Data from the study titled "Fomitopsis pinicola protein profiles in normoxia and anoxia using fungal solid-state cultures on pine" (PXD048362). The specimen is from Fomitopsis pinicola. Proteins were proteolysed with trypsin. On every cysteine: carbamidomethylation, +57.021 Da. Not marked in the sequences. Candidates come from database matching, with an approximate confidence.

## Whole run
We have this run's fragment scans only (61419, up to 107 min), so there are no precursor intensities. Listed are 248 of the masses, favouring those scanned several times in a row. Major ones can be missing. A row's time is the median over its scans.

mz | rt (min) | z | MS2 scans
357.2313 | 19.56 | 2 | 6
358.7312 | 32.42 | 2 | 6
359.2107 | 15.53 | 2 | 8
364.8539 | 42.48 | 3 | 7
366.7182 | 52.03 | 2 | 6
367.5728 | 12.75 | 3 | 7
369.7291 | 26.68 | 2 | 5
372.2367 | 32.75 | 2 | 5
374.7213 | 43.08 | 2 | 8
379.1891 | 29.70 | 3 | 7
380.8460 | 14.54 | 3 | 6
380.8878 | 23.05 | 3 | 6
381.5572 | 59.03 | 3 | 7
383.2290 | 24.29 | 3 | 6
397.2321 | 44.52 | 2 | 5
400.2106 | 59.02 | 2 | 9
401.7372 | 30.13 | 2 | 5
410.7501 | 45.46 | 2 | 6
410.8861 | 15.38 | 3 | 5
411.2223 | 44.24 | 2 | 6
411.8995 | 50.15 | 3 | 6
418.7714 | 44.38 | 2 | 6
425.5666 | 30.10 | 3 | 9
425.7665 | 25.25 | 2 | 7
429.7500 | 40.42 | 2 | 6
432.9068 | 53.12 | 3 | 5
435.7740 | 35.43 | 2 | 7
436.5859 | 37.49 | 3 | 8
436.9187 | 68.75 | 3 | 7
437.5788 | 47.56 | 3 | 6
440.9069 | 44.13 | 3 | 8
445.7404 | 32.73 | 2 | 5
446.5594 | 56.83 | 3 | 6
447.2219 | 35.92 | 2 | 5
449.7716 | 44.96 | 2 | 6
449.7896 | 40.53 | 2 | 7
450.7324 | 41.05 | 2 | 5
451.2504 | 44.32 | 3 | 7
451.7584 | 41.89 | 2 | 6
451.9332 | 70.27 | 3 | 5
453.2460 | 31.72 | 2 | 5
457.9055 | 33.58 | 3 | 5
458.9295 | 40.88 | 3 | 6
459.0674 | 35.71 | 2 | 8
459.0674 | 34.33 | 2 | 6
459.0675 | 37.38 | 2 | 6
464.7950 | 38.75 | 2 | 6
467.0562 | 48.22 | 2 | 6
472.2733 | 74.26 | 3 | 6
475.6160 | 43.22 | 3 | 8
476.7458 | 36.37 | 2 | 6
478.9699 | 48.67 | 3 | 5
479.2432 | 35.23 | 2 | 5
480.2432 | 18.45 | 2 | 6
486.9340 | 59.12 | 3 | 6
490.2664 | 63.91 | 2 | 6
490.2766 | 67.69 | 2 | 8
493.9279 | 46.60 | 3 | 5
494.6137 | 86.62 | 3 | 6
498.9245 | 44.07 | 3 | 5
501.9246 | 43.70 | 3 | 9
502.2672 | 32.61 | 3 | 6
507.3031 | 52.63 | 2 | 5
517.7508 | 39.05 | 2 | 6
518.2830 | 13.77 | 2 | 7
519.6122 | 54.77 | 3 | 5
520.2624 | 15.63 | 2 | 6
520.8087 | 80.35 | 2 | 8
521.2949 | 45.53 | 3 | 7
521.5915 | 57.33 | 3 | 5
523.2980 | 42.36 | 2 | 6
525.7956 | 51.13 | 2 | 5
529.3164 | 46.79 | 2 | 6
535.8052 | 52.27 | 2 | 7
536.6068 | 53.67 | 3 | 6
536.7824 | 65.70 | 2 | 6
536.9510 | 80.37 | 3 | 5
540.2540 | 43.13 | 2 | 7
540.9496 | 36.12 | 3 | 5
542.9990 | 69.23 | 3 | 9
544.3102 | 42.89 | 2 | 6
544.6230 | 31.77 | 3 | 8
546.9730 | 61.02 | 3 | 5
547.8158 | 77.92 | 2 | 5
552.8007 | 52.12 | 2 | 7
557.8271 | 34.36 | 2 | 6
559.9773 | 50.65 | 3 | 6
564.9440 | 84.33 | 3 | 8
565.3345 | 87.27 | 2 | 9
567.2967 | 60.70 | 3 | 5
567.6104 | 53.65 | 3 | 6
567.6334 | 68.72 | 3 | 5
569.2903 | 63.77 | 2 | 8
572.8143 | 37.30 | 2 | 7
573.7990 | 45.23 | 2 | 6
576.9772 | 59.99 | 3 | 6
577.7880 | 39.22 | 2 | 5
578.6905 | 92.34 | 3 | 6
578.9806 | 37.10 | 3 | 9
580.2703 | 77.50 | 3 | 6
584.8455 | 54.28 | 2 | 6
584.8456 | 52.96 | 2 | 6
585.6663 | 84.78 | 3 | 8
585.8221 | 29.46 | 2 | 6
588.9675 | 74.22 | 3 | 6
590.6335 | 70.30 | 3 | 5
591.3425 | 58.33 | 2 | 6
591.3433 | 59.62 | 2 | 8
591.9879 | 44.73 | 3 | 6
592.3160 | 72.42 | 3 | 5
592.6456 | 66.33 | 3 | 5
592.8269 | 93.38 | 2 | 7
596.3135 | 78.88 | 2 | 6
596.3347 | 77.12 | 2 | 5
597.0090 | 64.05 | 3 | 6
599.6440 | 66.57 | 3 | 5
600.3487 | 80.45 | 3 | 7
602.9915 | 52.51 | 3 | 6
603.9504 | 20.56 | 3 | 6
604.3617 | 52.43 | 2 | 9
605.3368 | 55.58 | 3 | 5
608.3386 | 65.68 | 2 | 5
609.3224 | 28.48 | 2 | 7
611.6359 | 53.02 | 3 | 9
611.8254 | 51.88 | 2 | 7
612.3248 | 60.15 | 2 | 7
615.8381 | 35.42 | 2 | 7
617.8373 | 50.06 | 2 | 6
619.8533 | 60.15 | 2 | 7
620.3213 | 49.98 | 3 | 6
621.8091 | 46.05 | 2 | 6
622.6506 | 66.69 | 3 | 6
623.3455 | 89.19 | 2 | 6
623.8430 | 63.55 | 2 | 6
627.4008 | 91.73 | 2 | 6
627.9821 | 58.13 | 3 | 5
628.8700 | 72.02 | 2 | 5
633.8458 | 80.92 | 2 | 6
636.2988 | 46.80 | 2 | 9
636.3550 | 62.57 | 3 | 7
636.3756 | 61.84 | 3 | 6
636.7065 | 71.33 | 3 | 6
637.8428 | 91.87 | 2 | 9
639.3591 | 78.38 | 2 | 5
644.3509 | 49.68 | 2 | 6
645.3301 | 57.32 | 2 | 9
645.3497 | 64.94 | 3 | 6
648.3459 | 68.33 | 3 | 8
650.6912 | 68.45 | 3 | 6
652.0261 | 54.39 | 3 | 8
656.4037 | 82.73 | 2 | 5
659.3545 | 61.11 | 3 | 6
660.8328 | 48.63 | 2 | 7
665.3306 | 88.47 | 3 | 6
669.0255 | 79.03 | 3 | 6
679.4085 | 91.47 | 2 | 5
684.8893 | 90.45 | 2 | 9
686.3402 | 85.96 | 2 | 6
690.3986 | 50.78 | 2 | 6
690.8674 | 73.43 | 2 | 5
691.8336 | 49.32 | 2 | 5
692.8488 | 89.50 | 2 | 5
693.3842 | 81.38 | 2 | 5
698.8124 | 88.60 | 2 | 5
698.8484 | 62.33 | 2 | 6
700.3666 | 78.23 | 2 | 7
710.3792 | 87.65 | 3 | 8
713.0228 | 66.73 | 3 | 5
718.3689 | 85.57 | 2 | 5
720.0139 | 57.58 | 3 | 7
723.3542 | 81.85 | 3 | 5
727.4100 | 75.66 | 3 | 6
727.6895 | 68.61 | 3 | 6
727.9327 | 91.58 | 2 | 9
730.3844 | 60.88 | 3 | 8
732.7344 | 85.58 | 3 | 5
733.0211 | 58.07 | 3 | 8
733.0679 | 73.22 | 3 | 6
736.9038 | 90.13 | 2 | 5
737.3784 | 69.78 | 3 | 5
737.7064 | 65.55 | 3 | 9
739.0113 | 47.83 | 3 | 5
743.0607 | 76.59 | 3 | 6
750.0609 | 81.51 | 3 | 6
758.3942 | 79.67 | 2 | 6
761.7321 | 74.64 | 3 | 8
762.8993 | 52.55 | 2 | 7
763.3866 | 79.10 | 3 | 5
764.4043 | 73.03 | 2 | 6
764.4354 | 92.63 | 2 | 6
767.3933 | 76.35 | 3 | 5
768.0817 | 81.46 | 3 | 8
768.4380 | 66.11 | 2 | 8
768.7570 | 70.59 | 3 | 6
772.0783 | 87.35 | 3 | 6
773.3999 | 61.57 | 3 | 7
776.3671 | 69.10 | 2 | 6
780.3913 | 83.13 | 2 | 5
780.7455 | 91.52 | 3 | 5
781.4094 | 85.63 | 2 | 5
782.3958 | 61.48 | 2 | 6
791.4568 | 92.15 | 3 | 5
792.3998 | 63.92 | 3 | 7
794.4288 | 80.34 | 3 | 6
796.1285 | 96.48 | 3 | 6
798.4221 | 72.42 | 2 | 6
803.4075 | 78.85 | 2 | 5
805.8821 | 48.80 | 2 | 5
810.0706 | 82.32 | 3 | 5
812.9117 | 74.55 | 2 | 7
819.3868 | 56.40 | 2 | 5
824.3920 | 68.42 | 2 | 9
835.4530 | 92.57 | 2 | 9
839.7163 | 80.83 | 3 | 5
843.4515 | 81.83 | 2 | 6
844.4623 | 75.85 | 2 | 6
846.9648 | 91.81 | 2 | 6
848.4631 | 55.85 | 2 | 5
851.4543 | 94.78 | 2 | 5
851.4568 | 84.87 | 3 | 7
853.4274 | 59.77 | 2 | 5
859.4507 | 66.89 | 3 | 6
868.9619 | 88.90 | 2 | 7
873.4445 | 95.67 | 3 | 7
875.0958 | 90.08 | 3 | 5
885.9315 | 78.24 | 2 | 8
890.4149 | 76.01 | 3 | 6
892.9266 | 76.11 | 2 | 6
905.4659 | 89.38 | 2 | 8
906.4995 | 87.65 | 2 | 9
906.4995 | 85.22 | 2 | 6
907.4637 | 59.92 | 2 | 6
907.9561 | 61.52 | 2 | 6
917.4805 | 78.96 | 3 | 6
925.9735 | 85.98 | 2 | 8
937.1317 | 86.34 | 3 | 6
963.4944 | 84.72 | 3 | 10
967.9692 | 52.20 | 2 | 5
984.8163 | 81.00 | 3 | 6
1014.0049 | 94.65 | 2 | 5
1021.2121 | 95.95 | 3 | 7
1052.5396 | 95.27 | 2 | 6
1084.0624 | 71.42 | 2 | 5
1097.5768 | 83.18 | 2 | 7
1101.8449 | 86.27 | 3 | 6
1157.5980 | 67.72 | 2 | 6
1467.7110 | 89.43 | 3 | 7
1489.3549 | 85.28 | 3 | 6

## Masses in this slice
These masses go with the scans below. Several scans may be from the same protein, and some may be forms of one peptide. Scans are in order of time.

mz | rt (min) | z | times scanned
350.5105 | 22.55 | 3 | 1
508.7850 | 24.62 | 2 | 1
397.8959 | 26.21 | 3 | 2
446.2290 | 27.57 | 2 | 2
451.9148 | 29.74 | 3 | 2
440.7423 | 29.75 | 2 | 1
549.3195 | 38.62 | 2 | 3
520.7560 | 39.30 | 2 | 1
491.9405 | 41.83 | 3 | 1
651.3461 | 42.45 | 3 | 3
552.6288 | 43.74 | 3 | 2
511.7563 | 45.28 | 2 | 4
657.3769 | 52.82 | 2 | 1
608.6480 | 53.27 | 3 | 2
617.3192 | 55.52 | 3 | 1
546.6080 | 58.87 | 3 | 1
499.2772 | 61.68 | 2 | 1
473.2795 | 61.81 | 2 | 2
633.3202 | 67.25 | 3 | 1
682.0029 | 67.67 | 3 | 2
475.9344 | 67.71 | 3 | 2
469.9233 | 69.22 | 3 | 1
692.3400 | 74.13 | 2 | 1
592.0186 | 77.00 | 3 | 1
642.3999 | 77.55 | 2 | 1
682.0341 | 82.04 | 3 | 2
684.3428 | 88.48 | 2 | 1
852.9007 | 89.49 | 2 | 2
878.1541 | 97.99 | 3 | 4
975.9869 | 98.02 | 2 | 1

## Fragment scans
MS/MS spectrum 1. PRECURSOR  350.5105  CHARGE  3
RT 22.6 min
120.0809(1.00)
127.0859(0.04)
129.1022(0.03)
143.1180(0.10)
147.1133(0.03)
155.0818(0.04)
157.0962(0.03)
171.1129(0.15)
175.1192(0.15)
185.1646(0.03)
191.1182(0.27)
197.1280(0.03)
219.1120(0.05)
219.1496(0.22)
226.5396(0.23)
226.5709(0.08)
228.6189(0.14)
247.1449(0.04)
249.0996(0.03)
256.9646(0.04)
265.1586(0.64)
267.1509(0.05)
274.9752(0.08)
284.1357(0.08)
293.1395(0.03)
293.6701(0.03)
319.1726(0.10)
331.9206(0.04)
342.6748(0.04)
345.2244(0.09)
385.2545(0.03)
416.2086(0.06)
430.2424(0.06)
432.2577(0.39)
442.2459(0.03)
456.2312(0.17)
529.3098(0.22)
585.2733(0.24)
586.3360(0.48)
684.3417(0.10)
Top candidate: AFFVEHGSR, firm
Explained peaks: imm F 120.08, y1 175.12, a2 191.12, b2 219.11, int FV-28 219.15, y4(2+) 228.62, int FV 247.14, y5-18(2+) 284.14, y5(2+) 293.14, y3 319.17, y6(2+) 342.67, y7(2+) 416.21, y4 456.23, y5 585.27, y6 684.34

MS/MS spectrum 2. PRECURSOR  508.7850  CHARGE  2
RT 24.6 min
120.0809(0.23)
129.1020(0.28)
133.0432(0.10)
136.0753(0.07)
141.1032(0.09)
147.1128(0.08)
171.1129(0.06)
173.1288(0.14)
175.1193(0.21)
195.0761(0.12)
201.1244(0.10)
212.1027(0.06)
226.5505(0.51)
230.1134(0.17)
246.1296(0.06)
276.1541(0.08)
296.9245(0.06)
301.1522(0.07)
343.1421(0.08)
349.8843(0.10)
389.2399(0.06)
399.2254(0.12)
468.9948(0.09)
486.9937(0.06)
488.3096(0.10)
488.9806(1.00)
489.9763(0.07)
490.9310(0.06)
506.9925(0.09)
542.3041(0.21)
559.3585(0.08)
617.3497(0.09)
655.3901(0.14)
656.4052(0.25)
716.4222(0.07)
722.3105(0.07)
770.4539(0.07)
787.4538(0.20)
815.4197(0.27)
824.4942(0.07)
Top candidate: TQAVEVIEK, firm
Explained peaks: y1-18 129.10, y1 147.11, b2-18 212.10, b2 230.11, y2 276.15, b3 301.15, y3 389.24, y4 488.31, y5 617.35, y6 716.42, y7 787.45

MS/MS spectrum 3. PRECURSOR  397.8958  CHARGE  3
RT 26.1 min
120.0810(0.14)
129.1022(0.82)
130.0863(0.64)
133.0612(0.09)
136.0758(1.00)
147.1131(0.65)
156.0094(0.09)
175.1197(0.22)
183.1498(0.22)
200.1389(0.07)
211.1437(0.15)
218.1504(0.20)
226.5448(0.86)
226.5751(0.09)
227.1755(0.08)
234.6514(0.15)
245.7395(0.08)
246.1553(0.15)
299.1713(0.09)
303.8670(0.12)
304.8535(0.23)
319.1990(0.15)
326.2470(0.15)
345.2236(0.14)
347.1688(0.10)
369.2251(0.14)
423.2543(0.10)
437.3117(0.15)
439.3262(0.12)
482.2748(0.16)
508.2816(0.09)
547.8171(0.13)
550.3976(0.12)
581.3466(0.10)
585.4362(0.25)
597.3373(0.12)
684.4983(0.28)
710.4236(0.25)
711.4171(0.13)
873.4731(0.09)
Top candidate: PERITLYTAK, firm
Explained peaks: y1-18 129.10, y1-17 130.09, imm Y 136.08, y1 147.11, y2-18 200.14, y2 218.15, b5(2+) 299.17, y3 319.20, y9(2+) 547.82, b5 597.34, b6 710.42, b7 873.47

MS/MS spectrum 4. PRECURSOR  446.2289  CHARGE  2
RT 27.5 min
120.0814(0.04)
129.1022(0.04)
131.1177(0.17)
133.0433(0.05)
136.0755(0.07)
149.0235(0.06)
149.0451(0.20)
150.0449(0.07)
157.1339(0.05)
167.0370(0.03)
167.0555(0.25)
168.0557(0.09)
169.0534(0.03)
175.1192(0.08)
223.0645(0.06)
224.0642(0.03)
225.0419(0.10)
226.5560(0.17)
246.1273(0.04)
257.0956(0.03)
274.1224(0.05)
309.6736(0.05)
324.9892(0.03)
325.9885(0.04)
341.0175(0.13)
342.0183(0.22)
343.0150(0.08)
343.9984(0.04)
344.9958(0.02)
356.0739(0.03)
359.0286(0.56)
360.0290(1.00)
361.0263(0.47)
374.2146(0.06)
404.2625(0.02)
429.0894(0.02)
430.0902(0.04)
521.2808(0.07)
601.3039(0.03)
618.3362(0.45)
Top candidate: ICPFAQR, good
Explained peaks: imm F 120.08, imm C(cam) 133.04, y1 175.12, a2 246.13, b2 274.12, y5(2+) 309.67, y3 374.21, y4 521.28, y5-17 601.30, y5 618.34

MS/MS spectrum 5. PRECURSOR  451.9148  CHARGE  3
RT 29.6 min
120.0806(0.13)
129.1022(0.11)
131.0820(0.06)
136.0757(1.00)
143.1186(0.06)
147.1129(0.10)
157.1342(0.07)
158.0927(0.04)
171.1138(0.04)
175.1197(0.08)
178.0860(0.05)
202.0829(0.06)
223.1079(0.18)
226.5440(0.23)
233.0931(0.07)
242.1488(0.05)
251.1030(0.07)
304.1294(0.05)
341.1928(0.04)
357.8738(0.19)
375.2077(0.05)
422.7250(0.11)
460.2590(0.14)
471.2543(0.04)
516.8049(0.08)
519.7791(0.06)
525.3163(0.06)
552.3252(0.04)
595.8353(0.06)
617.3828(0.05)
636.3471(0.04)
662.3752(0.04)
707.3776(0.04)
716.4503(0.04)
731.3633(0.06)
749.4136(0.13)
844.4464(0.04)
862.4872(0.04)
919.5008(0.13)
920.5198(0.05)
Top candidate: YSALGLSHALGHK, firm
Explained peaks: y1-18 129.10, imm Y 136.08, int LG-28 143.12, y1 147.11, int LG 171.11, a2 223.11, b2-18 233.09, int ALG 242.15, b2 251.10, b3-18 304.13, y3 341.19, y7(2+) 375.21, y9(2+) 460.26, y10(2+) 516.80, y5 525.32, y11(2+) 552.33, y12(2+) 595.84, y6 662.38, y7 749.41, y8 862.49, y9 919.50

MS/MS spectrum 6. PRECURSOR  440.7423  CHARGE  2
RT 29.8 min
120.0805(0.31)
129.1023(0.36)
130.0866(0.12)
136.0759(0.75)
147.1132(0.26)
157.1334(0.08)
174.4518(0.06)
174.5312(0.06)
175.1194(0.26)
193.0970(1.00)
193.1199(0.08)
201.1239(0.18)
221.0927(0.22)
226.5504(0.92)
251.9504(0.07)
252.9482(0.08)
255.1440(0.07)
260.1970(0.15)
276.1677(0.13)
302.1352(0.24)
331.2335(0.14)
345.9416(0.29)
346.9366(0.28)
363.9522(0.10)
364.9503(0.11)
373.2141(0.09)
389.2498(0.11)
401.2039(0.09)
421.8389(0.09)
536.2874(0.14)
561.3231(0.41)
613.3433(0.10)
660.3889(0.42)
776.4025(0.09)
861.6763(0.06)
Top candidate: GYVTEALK, firm
Explained peaks: y1-18 129.10, y1-17 130.09, imm Y 136.08, y1 147.11, a2 193.10, int VT 201.12, b2 221.09, y2 260.20, int TEA 302.14, y3 331.23, int VTEA 401.20, y5 561.32, y6 660.39

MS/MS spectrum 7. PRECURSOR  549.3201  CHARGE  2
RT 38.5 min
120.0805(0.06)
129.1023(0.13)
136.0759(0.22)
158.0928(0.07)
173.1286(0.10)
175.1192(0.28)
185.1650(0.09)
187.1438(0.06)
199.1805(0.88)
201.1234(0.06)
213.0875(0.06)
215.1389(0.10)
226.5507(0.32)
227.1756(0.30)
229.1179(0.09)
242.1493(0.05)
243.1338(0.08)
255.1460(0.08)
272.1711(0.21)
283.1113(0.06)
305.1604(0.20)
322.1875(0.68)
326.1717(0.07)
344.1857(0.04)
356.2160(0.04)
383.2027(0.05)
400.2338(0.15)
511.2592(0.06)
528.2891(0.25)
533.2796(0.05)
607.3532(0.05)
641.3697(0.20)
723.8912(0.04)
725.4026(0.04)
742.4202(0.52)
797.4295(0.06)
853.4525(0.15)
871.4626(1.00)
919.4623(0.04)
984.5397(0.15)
Top candidate: LLETLQQPR, firm
Explained peaks: y1-17 158.09, y1 175.12, int TL-28 187.14, a2 199.18, int TL 215.14, b2 227.18, int LQ 242.15, int LE 243.13, y2-17 255.15, y2 272.17, b3 356.22, y3-17 383.20, y3 400.23, y4-17 511.26, y4 528.29, y5 641.37, y6-17 725.40, y6 742.42, y7-18 853.45, y7 871.46, y8 984.54

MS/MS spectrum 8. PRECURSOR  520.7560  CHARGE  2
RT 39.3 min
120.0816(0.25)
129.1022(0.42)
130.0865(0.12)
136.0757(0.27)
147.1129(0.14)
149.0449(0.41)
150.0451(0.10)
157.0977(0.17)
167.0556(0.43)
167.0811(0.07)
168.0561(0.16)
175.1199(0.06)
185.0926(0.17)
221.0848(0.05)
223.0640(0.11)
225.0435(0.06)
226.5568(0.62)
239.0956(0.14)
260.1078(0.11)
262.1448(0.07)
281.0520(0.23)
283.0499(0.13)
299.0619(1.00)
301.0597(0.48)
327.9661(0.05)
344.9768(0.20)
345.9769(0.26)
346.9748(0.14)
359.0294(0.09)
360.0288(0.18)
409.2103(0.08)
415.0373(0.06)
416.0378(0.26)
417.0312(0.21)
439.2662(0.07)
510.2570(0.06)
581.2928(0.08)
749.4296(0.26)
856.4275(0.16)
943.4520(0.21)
Top candidate: PSFQATFDK, firm
Explained peaks: imm F 120.08, y1-18 129.10, y1-17 130.09, y1 147.11, a2 157.10, b2-18 167.08, b2 185.09, y2 262.14, y3 409.21, y4 510.26, y5 581.29, y7 856.43, y8 943.45

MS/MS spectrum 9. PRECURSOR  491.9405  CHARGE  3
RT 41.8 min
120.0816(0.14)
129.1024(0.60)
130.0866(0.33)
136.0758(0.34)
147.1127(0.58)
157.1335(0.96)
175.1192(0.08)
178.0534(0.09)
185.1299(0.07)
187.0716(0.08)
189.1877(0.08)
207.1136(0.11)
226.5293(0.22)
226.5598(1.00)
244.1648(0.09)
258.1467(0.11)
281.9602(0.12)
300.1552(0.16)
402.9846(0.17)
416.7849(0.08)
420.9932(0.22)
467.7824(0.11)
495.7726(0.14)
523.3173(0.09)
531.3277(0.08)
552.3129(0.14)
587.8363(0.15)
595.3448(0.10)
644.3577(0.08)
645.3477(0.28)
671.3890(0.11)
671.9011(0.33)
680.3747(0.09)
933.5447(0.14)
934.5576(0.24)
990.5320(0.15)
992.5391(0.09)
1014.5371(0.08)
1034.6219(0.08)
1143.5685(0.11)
Top candidate: AIDALGGRPLYAEK, good
Explained peaks: y1-18 129.10, y1-17 130.09, imm Y 136.08, y1 147.11, a2 157.13, b2 185.13, int DA 187.07, y2-18 258.15, b3 300.16, y9(2+) 495.77, y10(2+) 552.31, y11(2+) 587.84, y12(2+) 645.35, y9 990.53

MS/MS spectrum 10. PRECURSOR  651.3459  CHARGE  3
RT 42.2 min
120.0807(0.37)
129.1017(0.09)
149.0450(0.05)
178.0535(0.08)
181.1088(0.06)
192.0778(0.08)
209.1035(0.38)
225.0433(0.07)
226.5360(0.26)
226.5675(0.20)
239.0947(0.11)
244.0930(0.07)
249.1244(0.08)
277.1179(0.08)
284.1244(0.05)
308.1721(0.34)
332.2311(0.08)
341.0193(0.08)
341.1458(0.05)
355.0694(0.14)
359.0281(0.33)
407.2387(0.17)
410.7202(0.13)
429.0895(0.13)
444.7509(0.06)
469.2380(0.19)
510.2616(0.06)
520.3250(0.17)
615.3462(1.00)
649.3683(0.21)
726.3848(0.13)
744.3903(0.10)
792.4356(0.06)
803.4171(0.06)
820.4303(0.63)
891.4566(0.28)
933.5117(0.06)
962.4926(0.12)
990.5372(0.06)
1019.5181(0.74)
Top candidate: AHVVLENGIGAFEPGEGKK, firm
Explained peaks: imm F 120.08, y1-18 129.10, a2 181.11, b2 209.10, int EN 244.09, int FE-28 249.12, int FE 277.12, int EPG 284.12, b3 308.17, y3 332.23, int PGEG 341.15, b4 407.24, b8(2+) 410.72, int PGEGK 469.24, y10(2+) 510.26, b5 520.33, y6 615.35, b6 649.37, y7-18 726.38, y7 744.39, a8 792.44, b8 820.43, y8 891.46, b9 933.51, y9 962.49, b10 990.54, y10 1019.52

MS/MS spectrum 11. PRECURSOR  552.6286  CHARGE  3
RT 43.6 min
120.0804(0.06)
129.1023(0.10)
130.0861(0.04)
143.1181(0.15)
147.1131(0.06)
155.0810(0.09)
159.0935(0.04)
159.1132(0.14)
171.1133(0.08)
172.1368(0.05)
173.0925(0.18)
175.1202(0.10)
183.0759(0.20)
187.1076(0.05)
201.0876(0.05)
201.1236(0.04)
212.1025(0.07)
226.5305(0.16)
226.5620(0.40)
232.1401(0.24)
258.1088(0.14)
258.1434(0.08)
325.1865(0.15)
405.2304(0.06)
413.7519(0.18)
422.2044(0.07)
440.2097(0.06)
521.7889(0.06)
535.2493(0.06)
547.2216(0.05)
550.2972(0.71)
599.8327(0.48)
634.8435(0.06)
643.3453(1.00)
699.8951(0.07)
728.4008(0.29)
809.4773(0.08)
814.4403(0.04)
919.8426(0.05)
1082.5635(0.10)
Top candidate: EAGLSVGSEPLRVEGR, firm
Explained peaks: int GL-28 143.12, int SV-28 159.11, int GL 171.11, a2 173.09, y1 175.12, b2-18 183.08, int SV 187.11, b2 201.09, int LS 201.12, y2 232.14, b3 258.11, int GLS 258.14, y7-17(2+) 405.23, y7(2+) 413.75, b5-18 440.21, y9(2+) 521.79, y10(2+) 550.30, y11(2+) 599.83, y12-17(2+) 634.84, y12(2+) 643.35, y13(2+) 699.90, y14(2+) 728.40, y7-17 809.48, y10-17 1082.56

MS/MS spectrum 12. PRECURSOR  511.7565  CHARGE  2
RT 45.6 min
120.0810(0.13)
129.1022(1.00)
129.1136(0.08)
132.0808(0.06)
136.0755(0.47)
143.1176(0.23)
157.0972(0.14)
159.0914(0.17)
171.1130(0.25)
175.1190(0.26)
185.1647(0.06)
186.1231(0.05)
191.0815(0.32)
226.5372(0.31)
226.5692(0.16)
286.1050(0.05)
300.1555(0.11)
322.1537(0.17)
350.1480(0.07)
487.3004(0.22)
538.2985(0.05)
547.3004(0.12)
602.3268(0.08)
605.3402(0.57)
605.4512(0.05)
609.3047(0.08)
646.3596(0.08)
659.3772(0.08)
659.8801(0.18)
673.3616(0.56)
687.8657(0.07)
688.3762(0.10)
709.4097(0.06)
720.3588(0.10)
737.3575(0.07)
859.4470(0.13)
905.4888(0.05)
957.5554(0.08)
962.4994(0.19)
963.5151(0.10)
Top candidate: YWADLQAR, firm
Explained peaks: imm R 129.11, imm Y 136.08, imm W 159.09, y1 175.12, int ADL 300.16, a2 322.15, b2 350.15, y4 487.30, y5 602.33, y6 673.36, y7 859.45

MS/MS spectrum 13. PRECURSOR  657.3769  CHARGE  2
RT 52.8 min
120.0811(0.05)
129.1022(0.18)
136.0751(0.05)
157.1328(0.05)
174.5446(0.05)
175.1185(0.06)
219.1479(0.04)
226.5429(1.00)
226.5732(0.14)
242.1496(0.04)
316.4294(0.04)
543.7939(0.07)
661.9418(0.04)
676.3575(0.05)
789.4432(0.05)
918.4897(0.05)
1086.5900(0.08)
Top candidate: KVPAEIGPDFLK, good
Explained peaks: imm F 120.08, y1-18 129.10, y10(2+) 543.79, y6 676.36, y7 789.44, y8 918.49, y10 1086.59

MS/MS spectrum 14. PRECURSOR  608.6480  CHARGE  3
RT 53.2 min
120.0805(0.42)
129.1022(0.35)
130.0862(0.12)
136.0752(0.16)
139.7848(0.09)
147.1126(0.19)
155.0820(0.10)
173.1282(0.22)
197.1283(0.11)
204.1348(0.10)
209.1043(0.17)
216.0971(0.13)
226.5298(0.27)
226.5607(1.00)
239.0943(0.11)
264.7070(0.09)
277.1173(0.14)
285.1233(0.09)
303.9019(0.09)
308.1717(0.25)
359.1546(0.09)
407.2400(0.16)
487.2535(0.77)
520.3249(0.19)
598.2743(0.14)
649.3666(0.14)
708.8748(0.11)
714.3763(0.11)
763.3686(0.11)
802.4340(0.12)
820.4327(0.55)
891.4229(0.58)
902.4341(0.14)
Relative to scan 10, this peptide measures about 128.09 Da lighter. The peaks in common include that scan's b2, b3, b4, b5, b6 and b8. Shifted by that mass: that scan's y3 to 204.13 (y2 here), y6 to 487.25 (y5 here), y8 to 763.37 (y7 here), y10 to 891.42 (y9 here).
Top candidate: AHVVLENGIGAFEPGEGK, firm
Explained peaks: imm F 120.08, y1-18 129.10, y1-17 130.09, y1 147.11, int PG 155.08, y2 204.13, b2 209.10, int FE 277.12, b3 308.17, b4 407.24, y5 487.25, b5 520.32, b6 649.37, b14-18(2+) 708.87, y7 763.37, b8 820.43, y9 891.42

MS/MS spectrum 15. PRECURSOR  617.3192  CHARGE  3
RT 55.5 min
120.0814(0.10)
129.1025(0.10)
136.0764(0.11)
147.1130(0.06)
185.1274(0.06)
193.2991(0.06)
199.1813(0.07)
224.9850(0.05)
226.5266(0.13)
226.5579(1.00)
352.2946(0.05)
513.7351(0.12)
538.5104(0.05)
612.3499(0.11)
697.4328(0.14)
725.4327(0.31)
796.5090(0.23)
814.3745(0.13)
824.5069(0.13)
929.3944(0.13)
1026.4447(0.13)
Top candidate: TRPISGLVPDGGGYGFEK, good
Explained peaks: imm F 120.08, y1-18 129.10, imm Y 136.08, y1 147.11, y10(2+) 513.74, b6 612.35, a7 697.43, b7 725.43, a8 796.51, y8 814.37, b8 824.51, y9 929.39, y10 1026.44

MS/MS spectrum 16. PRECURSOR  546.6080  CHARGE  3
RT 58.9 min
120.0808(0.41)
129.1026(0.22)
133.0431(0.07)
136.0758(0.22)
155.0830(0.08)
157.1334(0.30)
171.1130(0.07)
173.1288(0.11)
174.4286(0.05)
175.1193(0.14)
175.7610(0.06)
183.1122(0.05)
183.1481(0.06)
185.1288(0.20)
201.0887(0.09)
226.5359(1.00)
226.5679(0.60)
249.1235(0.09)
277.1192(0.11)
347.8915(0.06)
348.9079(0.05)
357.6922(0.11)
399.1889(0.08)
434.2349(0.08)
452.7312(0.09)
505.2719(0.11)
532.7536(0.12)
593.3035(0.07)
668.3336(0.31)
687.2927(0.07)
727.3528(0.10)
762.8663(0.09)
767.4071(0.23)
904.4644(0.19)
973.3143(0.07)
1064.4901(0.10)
Top candidate: LAFELCHVYASATR, firm
Explained peaks: imm F 120.08, imm C(cam) 133.04, imm Y 136.08, a2 157.13, y1 175.12, b2 185.13, int FE-28 249.12, int FE 277.12, y4 434.23, y8(2+) 452.73, y5 505.27, y9(2+) 532.75, y6 668.33, y12(2+) 727.35, y13(2+) 762.87, y7 767.41, y8 904.46, y9 1064.49

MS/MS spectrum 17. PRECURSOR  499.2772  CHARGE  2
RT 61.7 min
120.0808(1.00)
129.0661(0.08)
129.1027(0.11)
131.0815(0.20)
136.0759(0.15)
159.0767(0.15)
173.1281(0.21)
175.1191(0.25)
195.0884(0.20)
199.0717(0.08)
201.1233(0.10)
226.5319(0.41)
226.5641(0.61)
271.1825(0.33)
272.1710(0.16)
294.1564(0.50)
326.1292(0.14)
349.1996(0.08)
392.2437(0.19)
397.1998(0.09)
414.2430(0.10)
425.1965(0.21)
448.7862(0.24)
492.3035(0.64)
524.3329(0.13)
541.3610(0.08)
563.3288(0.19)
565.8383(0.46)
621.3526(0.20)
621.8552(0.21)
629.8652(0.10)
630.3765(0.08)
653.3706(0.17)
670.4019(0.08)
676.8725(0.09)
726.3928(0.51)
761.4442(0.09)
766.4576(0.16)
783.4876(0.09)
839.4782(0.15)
Top candidate: SAIYQFLR, firm
Explained peaks: imm F 120.08, a2 131.08, imm Y 136.08, b2 159.08, y1 175.12, y4 563.33, y5 726.39, y6 839.48

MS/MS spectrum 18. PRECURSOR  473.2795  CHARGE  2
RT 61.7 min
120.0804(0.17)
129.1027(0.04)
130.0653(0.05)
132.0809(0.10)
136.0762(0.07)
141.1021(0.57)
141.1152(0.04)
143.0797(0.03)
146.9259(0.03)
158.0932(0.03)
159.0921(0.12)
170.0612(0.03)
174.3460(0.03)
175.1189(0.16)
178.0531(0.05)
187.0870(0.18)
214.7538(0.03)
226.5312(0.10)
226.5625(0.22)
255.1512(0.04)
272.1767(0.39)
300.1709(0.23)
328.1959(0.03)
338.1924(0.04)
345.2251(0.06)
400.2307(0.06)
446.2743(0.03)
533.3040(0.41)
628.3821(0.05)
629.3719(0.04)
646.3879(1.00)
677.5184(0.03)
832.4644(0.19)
Top candidate: LWLSTGLR, firm
Explained peaks: y1-17 158.09, imm W 159.09, y1 175.12, a2 272.18, b2 300.17, y3-17 328.20, y3 345.23, y4 446.27, y5 533.30, y6-18 628.38, y6 646.39, y7 832.46

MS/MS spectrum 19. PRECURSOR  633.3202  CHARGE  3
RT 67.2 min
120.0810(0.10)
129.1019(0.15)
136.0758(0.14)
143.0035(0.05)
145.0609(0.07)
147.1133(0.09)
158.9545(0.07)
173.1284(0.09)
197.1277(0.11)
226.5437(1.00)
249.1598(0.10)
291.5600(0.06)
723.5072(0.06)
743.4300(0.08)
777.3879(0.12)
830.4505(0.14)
Top candidate: GSSLDGVDSLHSIVQMPR, tentative
Explained peaks: b2 145.06, y6 743.43, y14(2+) 777.39, y7 830.45

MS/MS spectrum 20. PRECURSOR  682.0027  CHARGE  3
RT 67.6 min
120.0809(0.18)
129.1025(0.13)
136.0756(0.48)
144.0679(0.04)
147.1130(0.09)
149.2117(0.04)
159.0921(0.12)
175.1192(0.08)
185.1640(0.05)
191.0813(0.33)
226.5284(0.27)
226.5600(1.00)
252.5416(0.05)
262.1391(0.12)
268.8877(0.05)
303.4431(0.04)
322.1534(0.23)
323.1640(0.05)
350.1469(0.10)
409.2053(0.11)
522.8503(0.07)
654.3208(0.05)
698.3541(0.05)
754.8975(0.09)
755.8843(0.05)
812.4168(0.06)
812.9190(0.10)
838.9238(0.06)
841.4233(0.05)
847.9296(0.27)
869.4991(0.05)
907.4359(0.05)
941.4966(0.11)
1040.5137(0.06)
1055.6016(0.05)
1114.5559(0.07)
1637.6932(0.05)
Against scan 8, the neutral mass is about 1003.49 Da heavier. The peaks in common include scan 8's y1, y2 and y3.
Top candidate: YWADLQARPSFQATFDK, firm
Explained peaks: imm F 120.08, y1-18 129.10, imm Y 136.08, y1 147.11, imm W 159.09, y2 262.14, a2 322.15, b2 350.15, y3 409.21, y12(2+) 698.35, y13(2+) 754.90, y14(2+) 812.42, y14(2+) iso1 812.92, y15-18(2+) 838.92, y15(2+) 847.93, y9 1040.51

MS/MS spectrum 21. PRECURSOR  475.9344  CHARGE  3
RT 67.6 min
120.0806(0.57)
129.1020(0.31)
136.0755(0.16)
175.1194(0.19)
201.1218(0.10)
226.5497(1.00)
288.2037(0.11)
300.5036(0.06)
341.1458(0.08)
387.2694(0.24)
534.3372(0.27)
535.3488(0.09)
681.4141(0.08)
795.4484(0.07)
Top candidate: IKYPENFFVLR, firm
Explained peaks: imm F 120.08, imm Y 136.08, y1 175.12, y2 288.20, int PEN 341.15, y3 387.27, y4 534.34, y5 681.41, y6 795.45

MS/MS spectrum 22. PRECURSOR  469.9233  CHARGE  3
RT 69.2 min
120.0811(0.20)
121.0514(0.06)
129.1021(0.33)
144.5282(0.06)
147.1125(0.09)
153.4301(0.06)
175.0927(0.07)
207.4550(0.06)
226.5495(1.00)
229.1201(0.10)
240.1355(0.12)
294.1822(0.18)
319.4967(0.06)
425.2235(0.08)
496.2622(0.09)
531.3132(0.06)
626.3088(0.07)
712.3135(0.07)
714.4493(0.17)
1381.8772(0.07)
Top candidate: VEKIEALEAMFK, good
Explained peaks: imm F 120.08, y1-18 129.10, y1 147.11, b2 229.12, y2 294.18, y3 425.22, y4 496.26

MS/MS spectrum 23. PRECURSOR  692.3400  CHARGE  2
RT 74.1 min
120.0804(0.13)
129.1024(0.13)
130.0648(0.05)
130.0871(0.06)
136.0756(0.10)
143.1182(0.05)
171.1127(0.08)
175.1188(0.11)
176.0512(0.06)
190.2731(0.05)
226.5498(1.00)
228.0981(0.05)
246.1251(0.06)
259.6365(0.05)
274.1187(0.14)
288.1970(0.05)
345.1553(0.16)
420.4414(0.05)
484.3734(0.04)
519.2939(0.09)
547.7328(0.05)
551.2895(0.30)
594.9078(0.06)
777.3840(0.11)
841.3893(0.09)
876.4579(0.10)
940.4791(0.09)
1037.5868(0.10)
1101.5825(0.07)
Top candidate: SWAVVVFDSM(ox)AR, good
Explained peaks: imm F 120.08, y1 175.12, a2 246.13, b2 274.12, b3 345.16, y7-64 777.38, y7 841.39, y8-64 876.46

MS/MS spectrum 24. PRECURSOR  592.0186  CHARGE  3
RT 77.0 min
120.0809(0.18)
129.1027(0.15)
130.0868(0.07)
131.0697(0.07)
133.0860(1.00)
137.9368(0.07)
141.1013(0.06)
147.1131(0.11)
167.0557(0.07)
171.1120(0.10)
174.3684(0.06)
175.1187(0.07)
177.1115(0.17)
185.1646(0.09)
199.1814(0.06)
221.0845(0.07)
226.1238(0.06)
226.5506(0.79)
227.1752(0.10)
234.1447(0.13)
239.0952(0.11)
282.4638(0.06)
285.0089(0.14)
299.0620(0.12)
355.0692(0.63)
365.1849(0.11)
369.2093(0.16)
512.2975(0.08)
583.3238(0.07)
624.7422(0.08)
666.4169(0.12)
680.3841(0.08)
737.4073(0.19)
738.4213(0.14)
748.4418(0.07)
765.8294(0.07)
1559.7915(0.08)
Top candidate: TPQLLLLSGIGPASHLR via the M+1 peak, tentative / TPQILLLSGIGPASHLR via the M+1 peak, tentative
Explained peaks (best match): a2 171.11, y1 175.12, y7(2+) 369.21, y4 512.30, y5 583.32, b6 666.42, y6 680.38, y7 737.41

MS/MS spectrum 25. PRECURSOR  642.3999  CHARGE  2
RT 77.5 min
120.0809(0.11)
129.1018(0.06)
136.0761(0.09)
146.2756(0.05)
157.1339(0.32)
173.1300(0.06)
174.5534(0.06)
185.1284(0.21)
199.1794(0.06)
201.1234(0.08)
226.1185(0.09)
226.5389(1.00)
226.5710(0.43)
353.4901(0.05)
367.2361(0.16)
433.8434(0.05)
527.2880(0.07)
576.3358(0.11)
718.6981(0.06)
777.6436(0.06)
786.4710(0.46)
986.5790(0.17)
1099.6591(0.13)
Top candidate: AILSLPLGSTALK, good
Explained peaks: y1-18 129.10, a2 157.13, b2 185.13, b4-18 367.24, y6 576.34, y8 786.47, y10 986.58, y11 1099.66

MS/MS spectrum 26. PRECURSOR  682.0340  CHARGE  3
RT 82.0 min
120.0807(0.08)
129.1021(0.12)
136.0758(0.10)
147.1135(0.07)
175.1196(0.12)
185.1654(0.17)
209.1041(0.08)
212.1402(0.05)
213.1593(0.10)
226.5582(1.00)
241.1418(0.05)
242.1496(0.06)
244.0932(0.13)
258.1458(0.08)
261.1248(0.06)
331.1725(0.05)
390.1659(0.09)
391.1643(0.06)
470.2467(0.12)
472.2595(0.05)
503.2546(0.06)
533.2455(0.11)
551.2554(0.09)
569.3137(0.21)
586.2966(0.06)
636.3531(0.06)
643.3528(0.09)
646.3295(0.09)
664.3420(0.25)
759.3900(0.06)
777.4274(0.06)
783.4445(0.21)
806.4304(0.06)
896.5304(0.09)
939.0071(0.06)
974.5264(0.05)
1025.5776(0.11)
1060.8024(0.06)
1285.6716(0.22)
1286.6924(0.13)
Top candidate: VLDQFGVPYELTIVSAHR, good
Explained peaks: imm F 120.08, imm Y 136.08, y1 175.12, a2 185.17, b2 213.16, int VSA 258.15, int PYE 390.17, y4 470.25, y5 569.31, b5-17 586.30, y11(2+) 643.35, b7 759.39, y7 783.44, y8 896.53, y9 1025.58, y11 1285.67

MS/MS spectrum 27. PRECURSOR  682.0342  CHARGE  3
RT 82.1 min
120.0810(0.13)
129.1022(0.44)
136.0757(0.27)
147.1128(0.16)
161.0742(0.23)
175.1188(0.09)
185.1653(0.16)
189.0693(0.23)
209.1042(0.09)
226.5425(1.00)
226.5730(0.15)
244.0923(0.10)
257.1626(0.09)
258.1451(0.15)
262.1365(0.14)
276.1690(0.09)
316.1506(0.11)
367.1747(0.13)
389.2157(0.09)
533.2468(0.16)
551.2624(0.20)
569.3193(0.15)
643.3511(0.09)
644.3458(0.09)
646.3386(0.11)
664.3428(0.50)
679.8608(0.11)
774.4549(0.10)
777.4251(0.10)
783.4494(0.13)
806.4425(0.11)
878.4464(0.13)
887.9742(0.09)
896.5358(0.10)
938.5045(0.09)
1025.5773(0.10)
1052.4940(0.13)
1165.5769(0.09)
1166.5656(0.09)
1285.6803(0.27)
Same precursor as scan 26 and at about the same time. The peaks in common include that scan's y1, y5, y7, y8, y9, y11 and y11(2+).
Top candidate: VLDQFGVPYELTIVSAHR, good
Explained peaks: imm F 120.08, imm Y 136.08, y1 175.12, a2 185.17, int VSA 258.15, y5 569.32, y11(2+) 643.35, y7 783.45, y8 896.54, y9 1025.58, y11 1285.68

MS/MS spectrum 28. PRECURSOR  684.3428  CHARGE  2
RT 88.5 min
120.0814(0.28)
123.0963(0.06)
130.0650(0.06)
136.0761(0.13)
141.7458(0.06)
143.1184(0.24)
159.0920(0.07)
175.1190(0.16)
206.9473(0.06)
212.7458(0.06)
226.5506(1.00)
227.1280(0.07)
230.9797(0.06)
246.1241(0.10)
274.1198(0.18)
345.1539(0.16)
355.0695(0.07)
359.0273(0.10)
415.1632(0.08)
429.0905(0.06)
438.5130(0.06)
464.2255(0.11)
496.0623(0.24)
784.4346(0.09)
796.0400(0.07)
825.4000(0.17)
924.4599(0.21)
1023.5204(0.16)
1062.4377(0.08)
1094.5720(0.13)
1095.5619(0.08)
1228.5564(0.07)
Compared with scan 23, the neutral mass is about 15.99 Da lighter. The peaks in common include scan 23's b2, b3 and y1. Moved by the same mass: that scan's y7 to 825.40.
Top candidate: SWAVVVFDSMAR, firm
Explained peaks: imm F 120.08, imm W 159.09, y1 175.12, a2 246.12, b2 274.12, b3 345.15, y4 464.23, y7 825.40, y8 924.46, y9 1023.52, y10 1094.57

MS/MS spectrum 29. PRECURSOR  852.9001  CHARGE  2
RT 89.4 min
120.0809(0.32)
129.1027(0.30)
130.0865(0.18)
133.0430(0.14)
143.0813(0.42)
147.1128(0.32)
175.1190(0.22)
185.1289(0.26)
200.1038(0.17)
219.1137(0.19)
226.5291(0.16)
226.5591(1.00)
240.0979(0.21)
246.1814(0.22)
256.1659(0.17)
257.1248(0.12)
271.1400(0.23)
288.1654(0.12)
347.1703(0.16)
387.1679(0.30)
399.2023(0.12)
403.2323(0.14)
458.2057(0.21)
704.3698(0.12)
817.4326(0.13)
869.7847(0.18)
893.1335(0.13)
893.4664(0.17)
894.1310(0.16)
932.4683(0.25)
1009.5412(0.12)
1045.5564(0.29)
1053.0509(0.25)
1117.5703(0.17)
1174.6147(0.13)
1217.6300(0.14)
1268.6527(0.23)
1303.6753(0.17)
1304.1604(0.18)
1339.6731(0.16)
Top candidate: (ac)-ADSNTEIDLDSVIDR, good
Explained peaks: y1 175.12, y3 403.23, y6 704.37, y7 817.43, y8 932.47, y9 1045.56, y10 1174.61

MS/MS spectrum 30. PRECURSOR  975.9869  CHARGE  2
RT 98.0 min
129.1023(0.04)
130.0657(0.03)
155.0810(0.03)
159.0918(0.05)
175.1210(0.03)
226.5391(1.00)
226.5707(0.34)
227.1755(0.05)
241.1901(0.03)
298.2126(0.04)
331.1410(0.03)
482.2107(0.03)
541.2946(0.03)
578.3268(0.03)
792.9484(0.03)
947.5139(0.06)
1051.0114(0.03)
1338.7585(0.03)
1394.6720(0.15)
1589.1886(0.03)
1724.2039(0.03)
Top candidate: ILAAGMPDLATDMAEYIR, tentative
Explained peaks: y1 175.12, b2 227.18, b3 298.21, y12 1394.67

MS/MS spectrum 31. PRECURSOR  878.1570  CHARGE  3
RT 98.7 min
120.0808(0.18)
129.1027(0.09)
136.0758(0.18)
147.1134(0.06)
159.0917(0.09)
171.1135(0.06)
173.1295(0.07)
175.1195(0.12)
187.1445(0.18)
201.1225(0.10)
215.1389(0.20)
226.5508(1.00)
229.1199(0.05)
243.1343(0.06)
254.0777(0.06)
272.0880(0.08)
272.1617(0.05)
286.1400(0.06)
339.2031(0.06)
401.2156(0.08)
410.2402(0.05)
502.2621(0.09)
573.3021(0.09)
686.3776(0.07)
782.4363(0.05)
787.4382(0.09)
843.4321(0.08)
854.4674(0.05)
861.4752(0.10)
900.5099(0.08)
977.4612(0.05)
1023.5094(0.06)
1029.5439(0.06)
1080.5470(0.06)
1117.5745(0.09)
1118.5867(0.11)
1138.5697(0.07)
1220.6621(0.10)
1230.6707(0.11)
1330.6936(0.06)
Top candidate: VAVSSPQLAPAGIILDAELTLATPER, good
Explained peaks: b2 171.11, y1 175.12, b4-18 339.20, y3 401.22, y4 502.26, y5 573.30, y6 686.38, b8 782.44, y7 787.44, y8 900.51, y9 1029.54

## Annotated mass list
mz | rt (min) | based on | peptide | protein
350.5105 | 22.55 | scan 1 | AFFVEHGSR | Piwi domain-containing protein (S8EIZ4)
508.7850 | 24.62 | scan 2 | TQAVEVIEK | Phosphoribosylaminoimidazole carboxylase (S8F0B1)
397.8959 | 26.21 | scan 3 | PERITLYTAK | Glutathione S-transferase C-terminal-like protein (S8ENV8)
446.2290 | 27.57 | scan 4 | ICPFAQR | Glutathione S-transferase C-terminal-like protein (S8ENV8)
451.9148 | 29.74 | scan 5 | YSALGLSHALGHK | Uncharacterized protein (S8EX32)
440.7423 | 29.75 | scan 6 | GYVTEALK | Glutathione S-transferase C-terminal-like protein (S8ENV8)
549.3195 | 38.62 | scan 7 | LLETLQQPR | Glutathione S-transferase C-terminal-like protein (S8ENV8)
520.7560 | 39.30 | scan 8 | PSFQATFDK | Glutathione S-transferase C-terminal-like protein (S8ENV8)
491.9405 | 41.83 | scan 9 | AIDALGGRPLYAEK | Phosphoribosylaminoimidazole carboxylase (S8F0B1)
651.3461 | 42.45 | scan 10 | AHVVLENGIGAFEPGEGKK | Glutathione S-transferase C-terminal-like protein (S8ENV8)
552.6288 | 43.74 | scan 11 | EAGLSVGSEPLRVEGR | Piwi domain-containing protein (S8EIZ4)
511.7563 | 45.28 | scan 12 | YWADLQAR | Glutathione S-transferase C-terminal-like protein (S8ENV8)
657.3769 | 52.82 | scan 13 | KVPAEIGPDFLK | Piwi domain-containing protein (S8EIZ4)
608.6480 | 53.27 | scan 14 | AHVVLENGIGAFEPGEGK | Glutathione S-transferase C-terminal-like protein (S8ENV8)
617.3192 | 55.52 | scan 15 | TRPISGLVPDGGGYGFEK | Piwi domain-containing protein (S8EIZ4)
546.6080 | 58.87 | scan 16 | LAFELCHVYASATR | Piwi domain-containing protein (S8EIZ4)
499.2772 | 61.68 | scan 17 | SAIYQFLR | Piwi domain-containing protein (S8EIZ4)
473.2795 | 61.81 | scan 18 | LWLSTGLR | Uncharacterized protein (S8EX32)
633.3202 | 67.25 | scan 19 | GSSLDGVDSLHSIVQMPR (uncertain) | Phosphoribosylaminoimidazole carboxylase (S8F0B1), if the peptide is right
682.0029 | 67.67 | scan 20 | YWADLQARPSFQATFDK | Glutathione S-transferase C-terminal-like protein (S8ENV8)
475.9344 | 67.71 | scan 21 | IKYPENFFVLR | Serine/threonine-protein phosphatase (A0A165SFE8)
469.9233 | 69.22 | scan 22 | VEKIEALEAMFK | Piwi domain-containing protein (S8EIZ4)
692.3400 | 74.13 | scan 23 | SWAVVVFDSM(ox)AR | Piwi domain-containing protein (S8EIZ4)
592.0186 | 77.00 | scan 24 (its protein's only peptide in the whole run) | TPQLLLLSGIGPASHLR via the M+1 peak (I or L uncertain) | GMC oxidoreductase (A0A165TF13) (rests on one peptide)
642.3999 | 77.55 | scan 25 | AILSLPLGSTALK | Phosphoribosylaminoimidazole carboxylase (S8F0B1)
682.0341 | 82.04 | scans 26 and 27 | VLDQFGVPYELTIVSAHR | Phosphoribosylaminoimidazole carboxylase (S8F0B1)
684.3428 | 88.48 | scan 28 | SWAVVVFDSMAR | Piwi domain-containing protein (S8EIZ4)
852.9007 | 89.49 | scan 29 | (ac)-ADSNTEIDLDSVIDR | Serine/threonine-protein phosphatase (A0A165SFE8)
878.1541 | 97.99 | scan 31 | VAVSSPQLAPAGIILDAELTLATPER | Uncharacterized protein (S8EX32)
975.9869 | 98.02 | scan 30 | ILAAGMPDLATDMAEYIR (uncertain) | Phosphoribosylaminoimidazole carboxylase (S8F0B1), if the peptide is right

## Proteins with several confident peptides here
- Scans 1, 11, 13, 15, 16, 17, 22, 23 and 28: 8 peptides of Piwi domain-containing protein (FOMPIDRAFT_1111804, S8EIZ4, Fomitopsis schrenkii). These scans cover residues 39-47, 133-150, 202-213, 247-262, 301-312, 476-495 and 639-652 of its 718 residues.
- Scans 2, 9, 25, 26 and 27: 4 peptides of Phosphoribosylaminoimidazole carboxylase (FOMPIDRAFT_150158, S8F0B1, Fomitopsis schrenkii). These scans cover residues 173-186, 299-311, 432-449 and 555-563 of its 579 residues. Scans 19 and 30 may belong here too.
- Scans 3, 4, 6, 7, 8, 10, 12, 14 and 20: 9 peptides of Glutathione S-transferase C-terminal-like protein (FOMPIDRAFT_160129, S8ENV8, Fomitopsis schrenkii). These scans cover residues 2-18, 171-198 and 205-229 of its 237 residues.
- Scans 5, 18 and 31: 3 peptides of Uncharacterized protein (FOMPIDRAFT_1063307, S8EX32, Fomitopsis schrenkii). These scans cover residues 165-198 and 263-275 of its 387 residues.
- Scans 21 and 29: 2 peptides of Serine/threonine-protein phosphatase (DAEQUDRAFT_763393, A0A165SFE8, Daedalea quercina). These scans cover residues 2-16 and 113-123 of its 332 residues.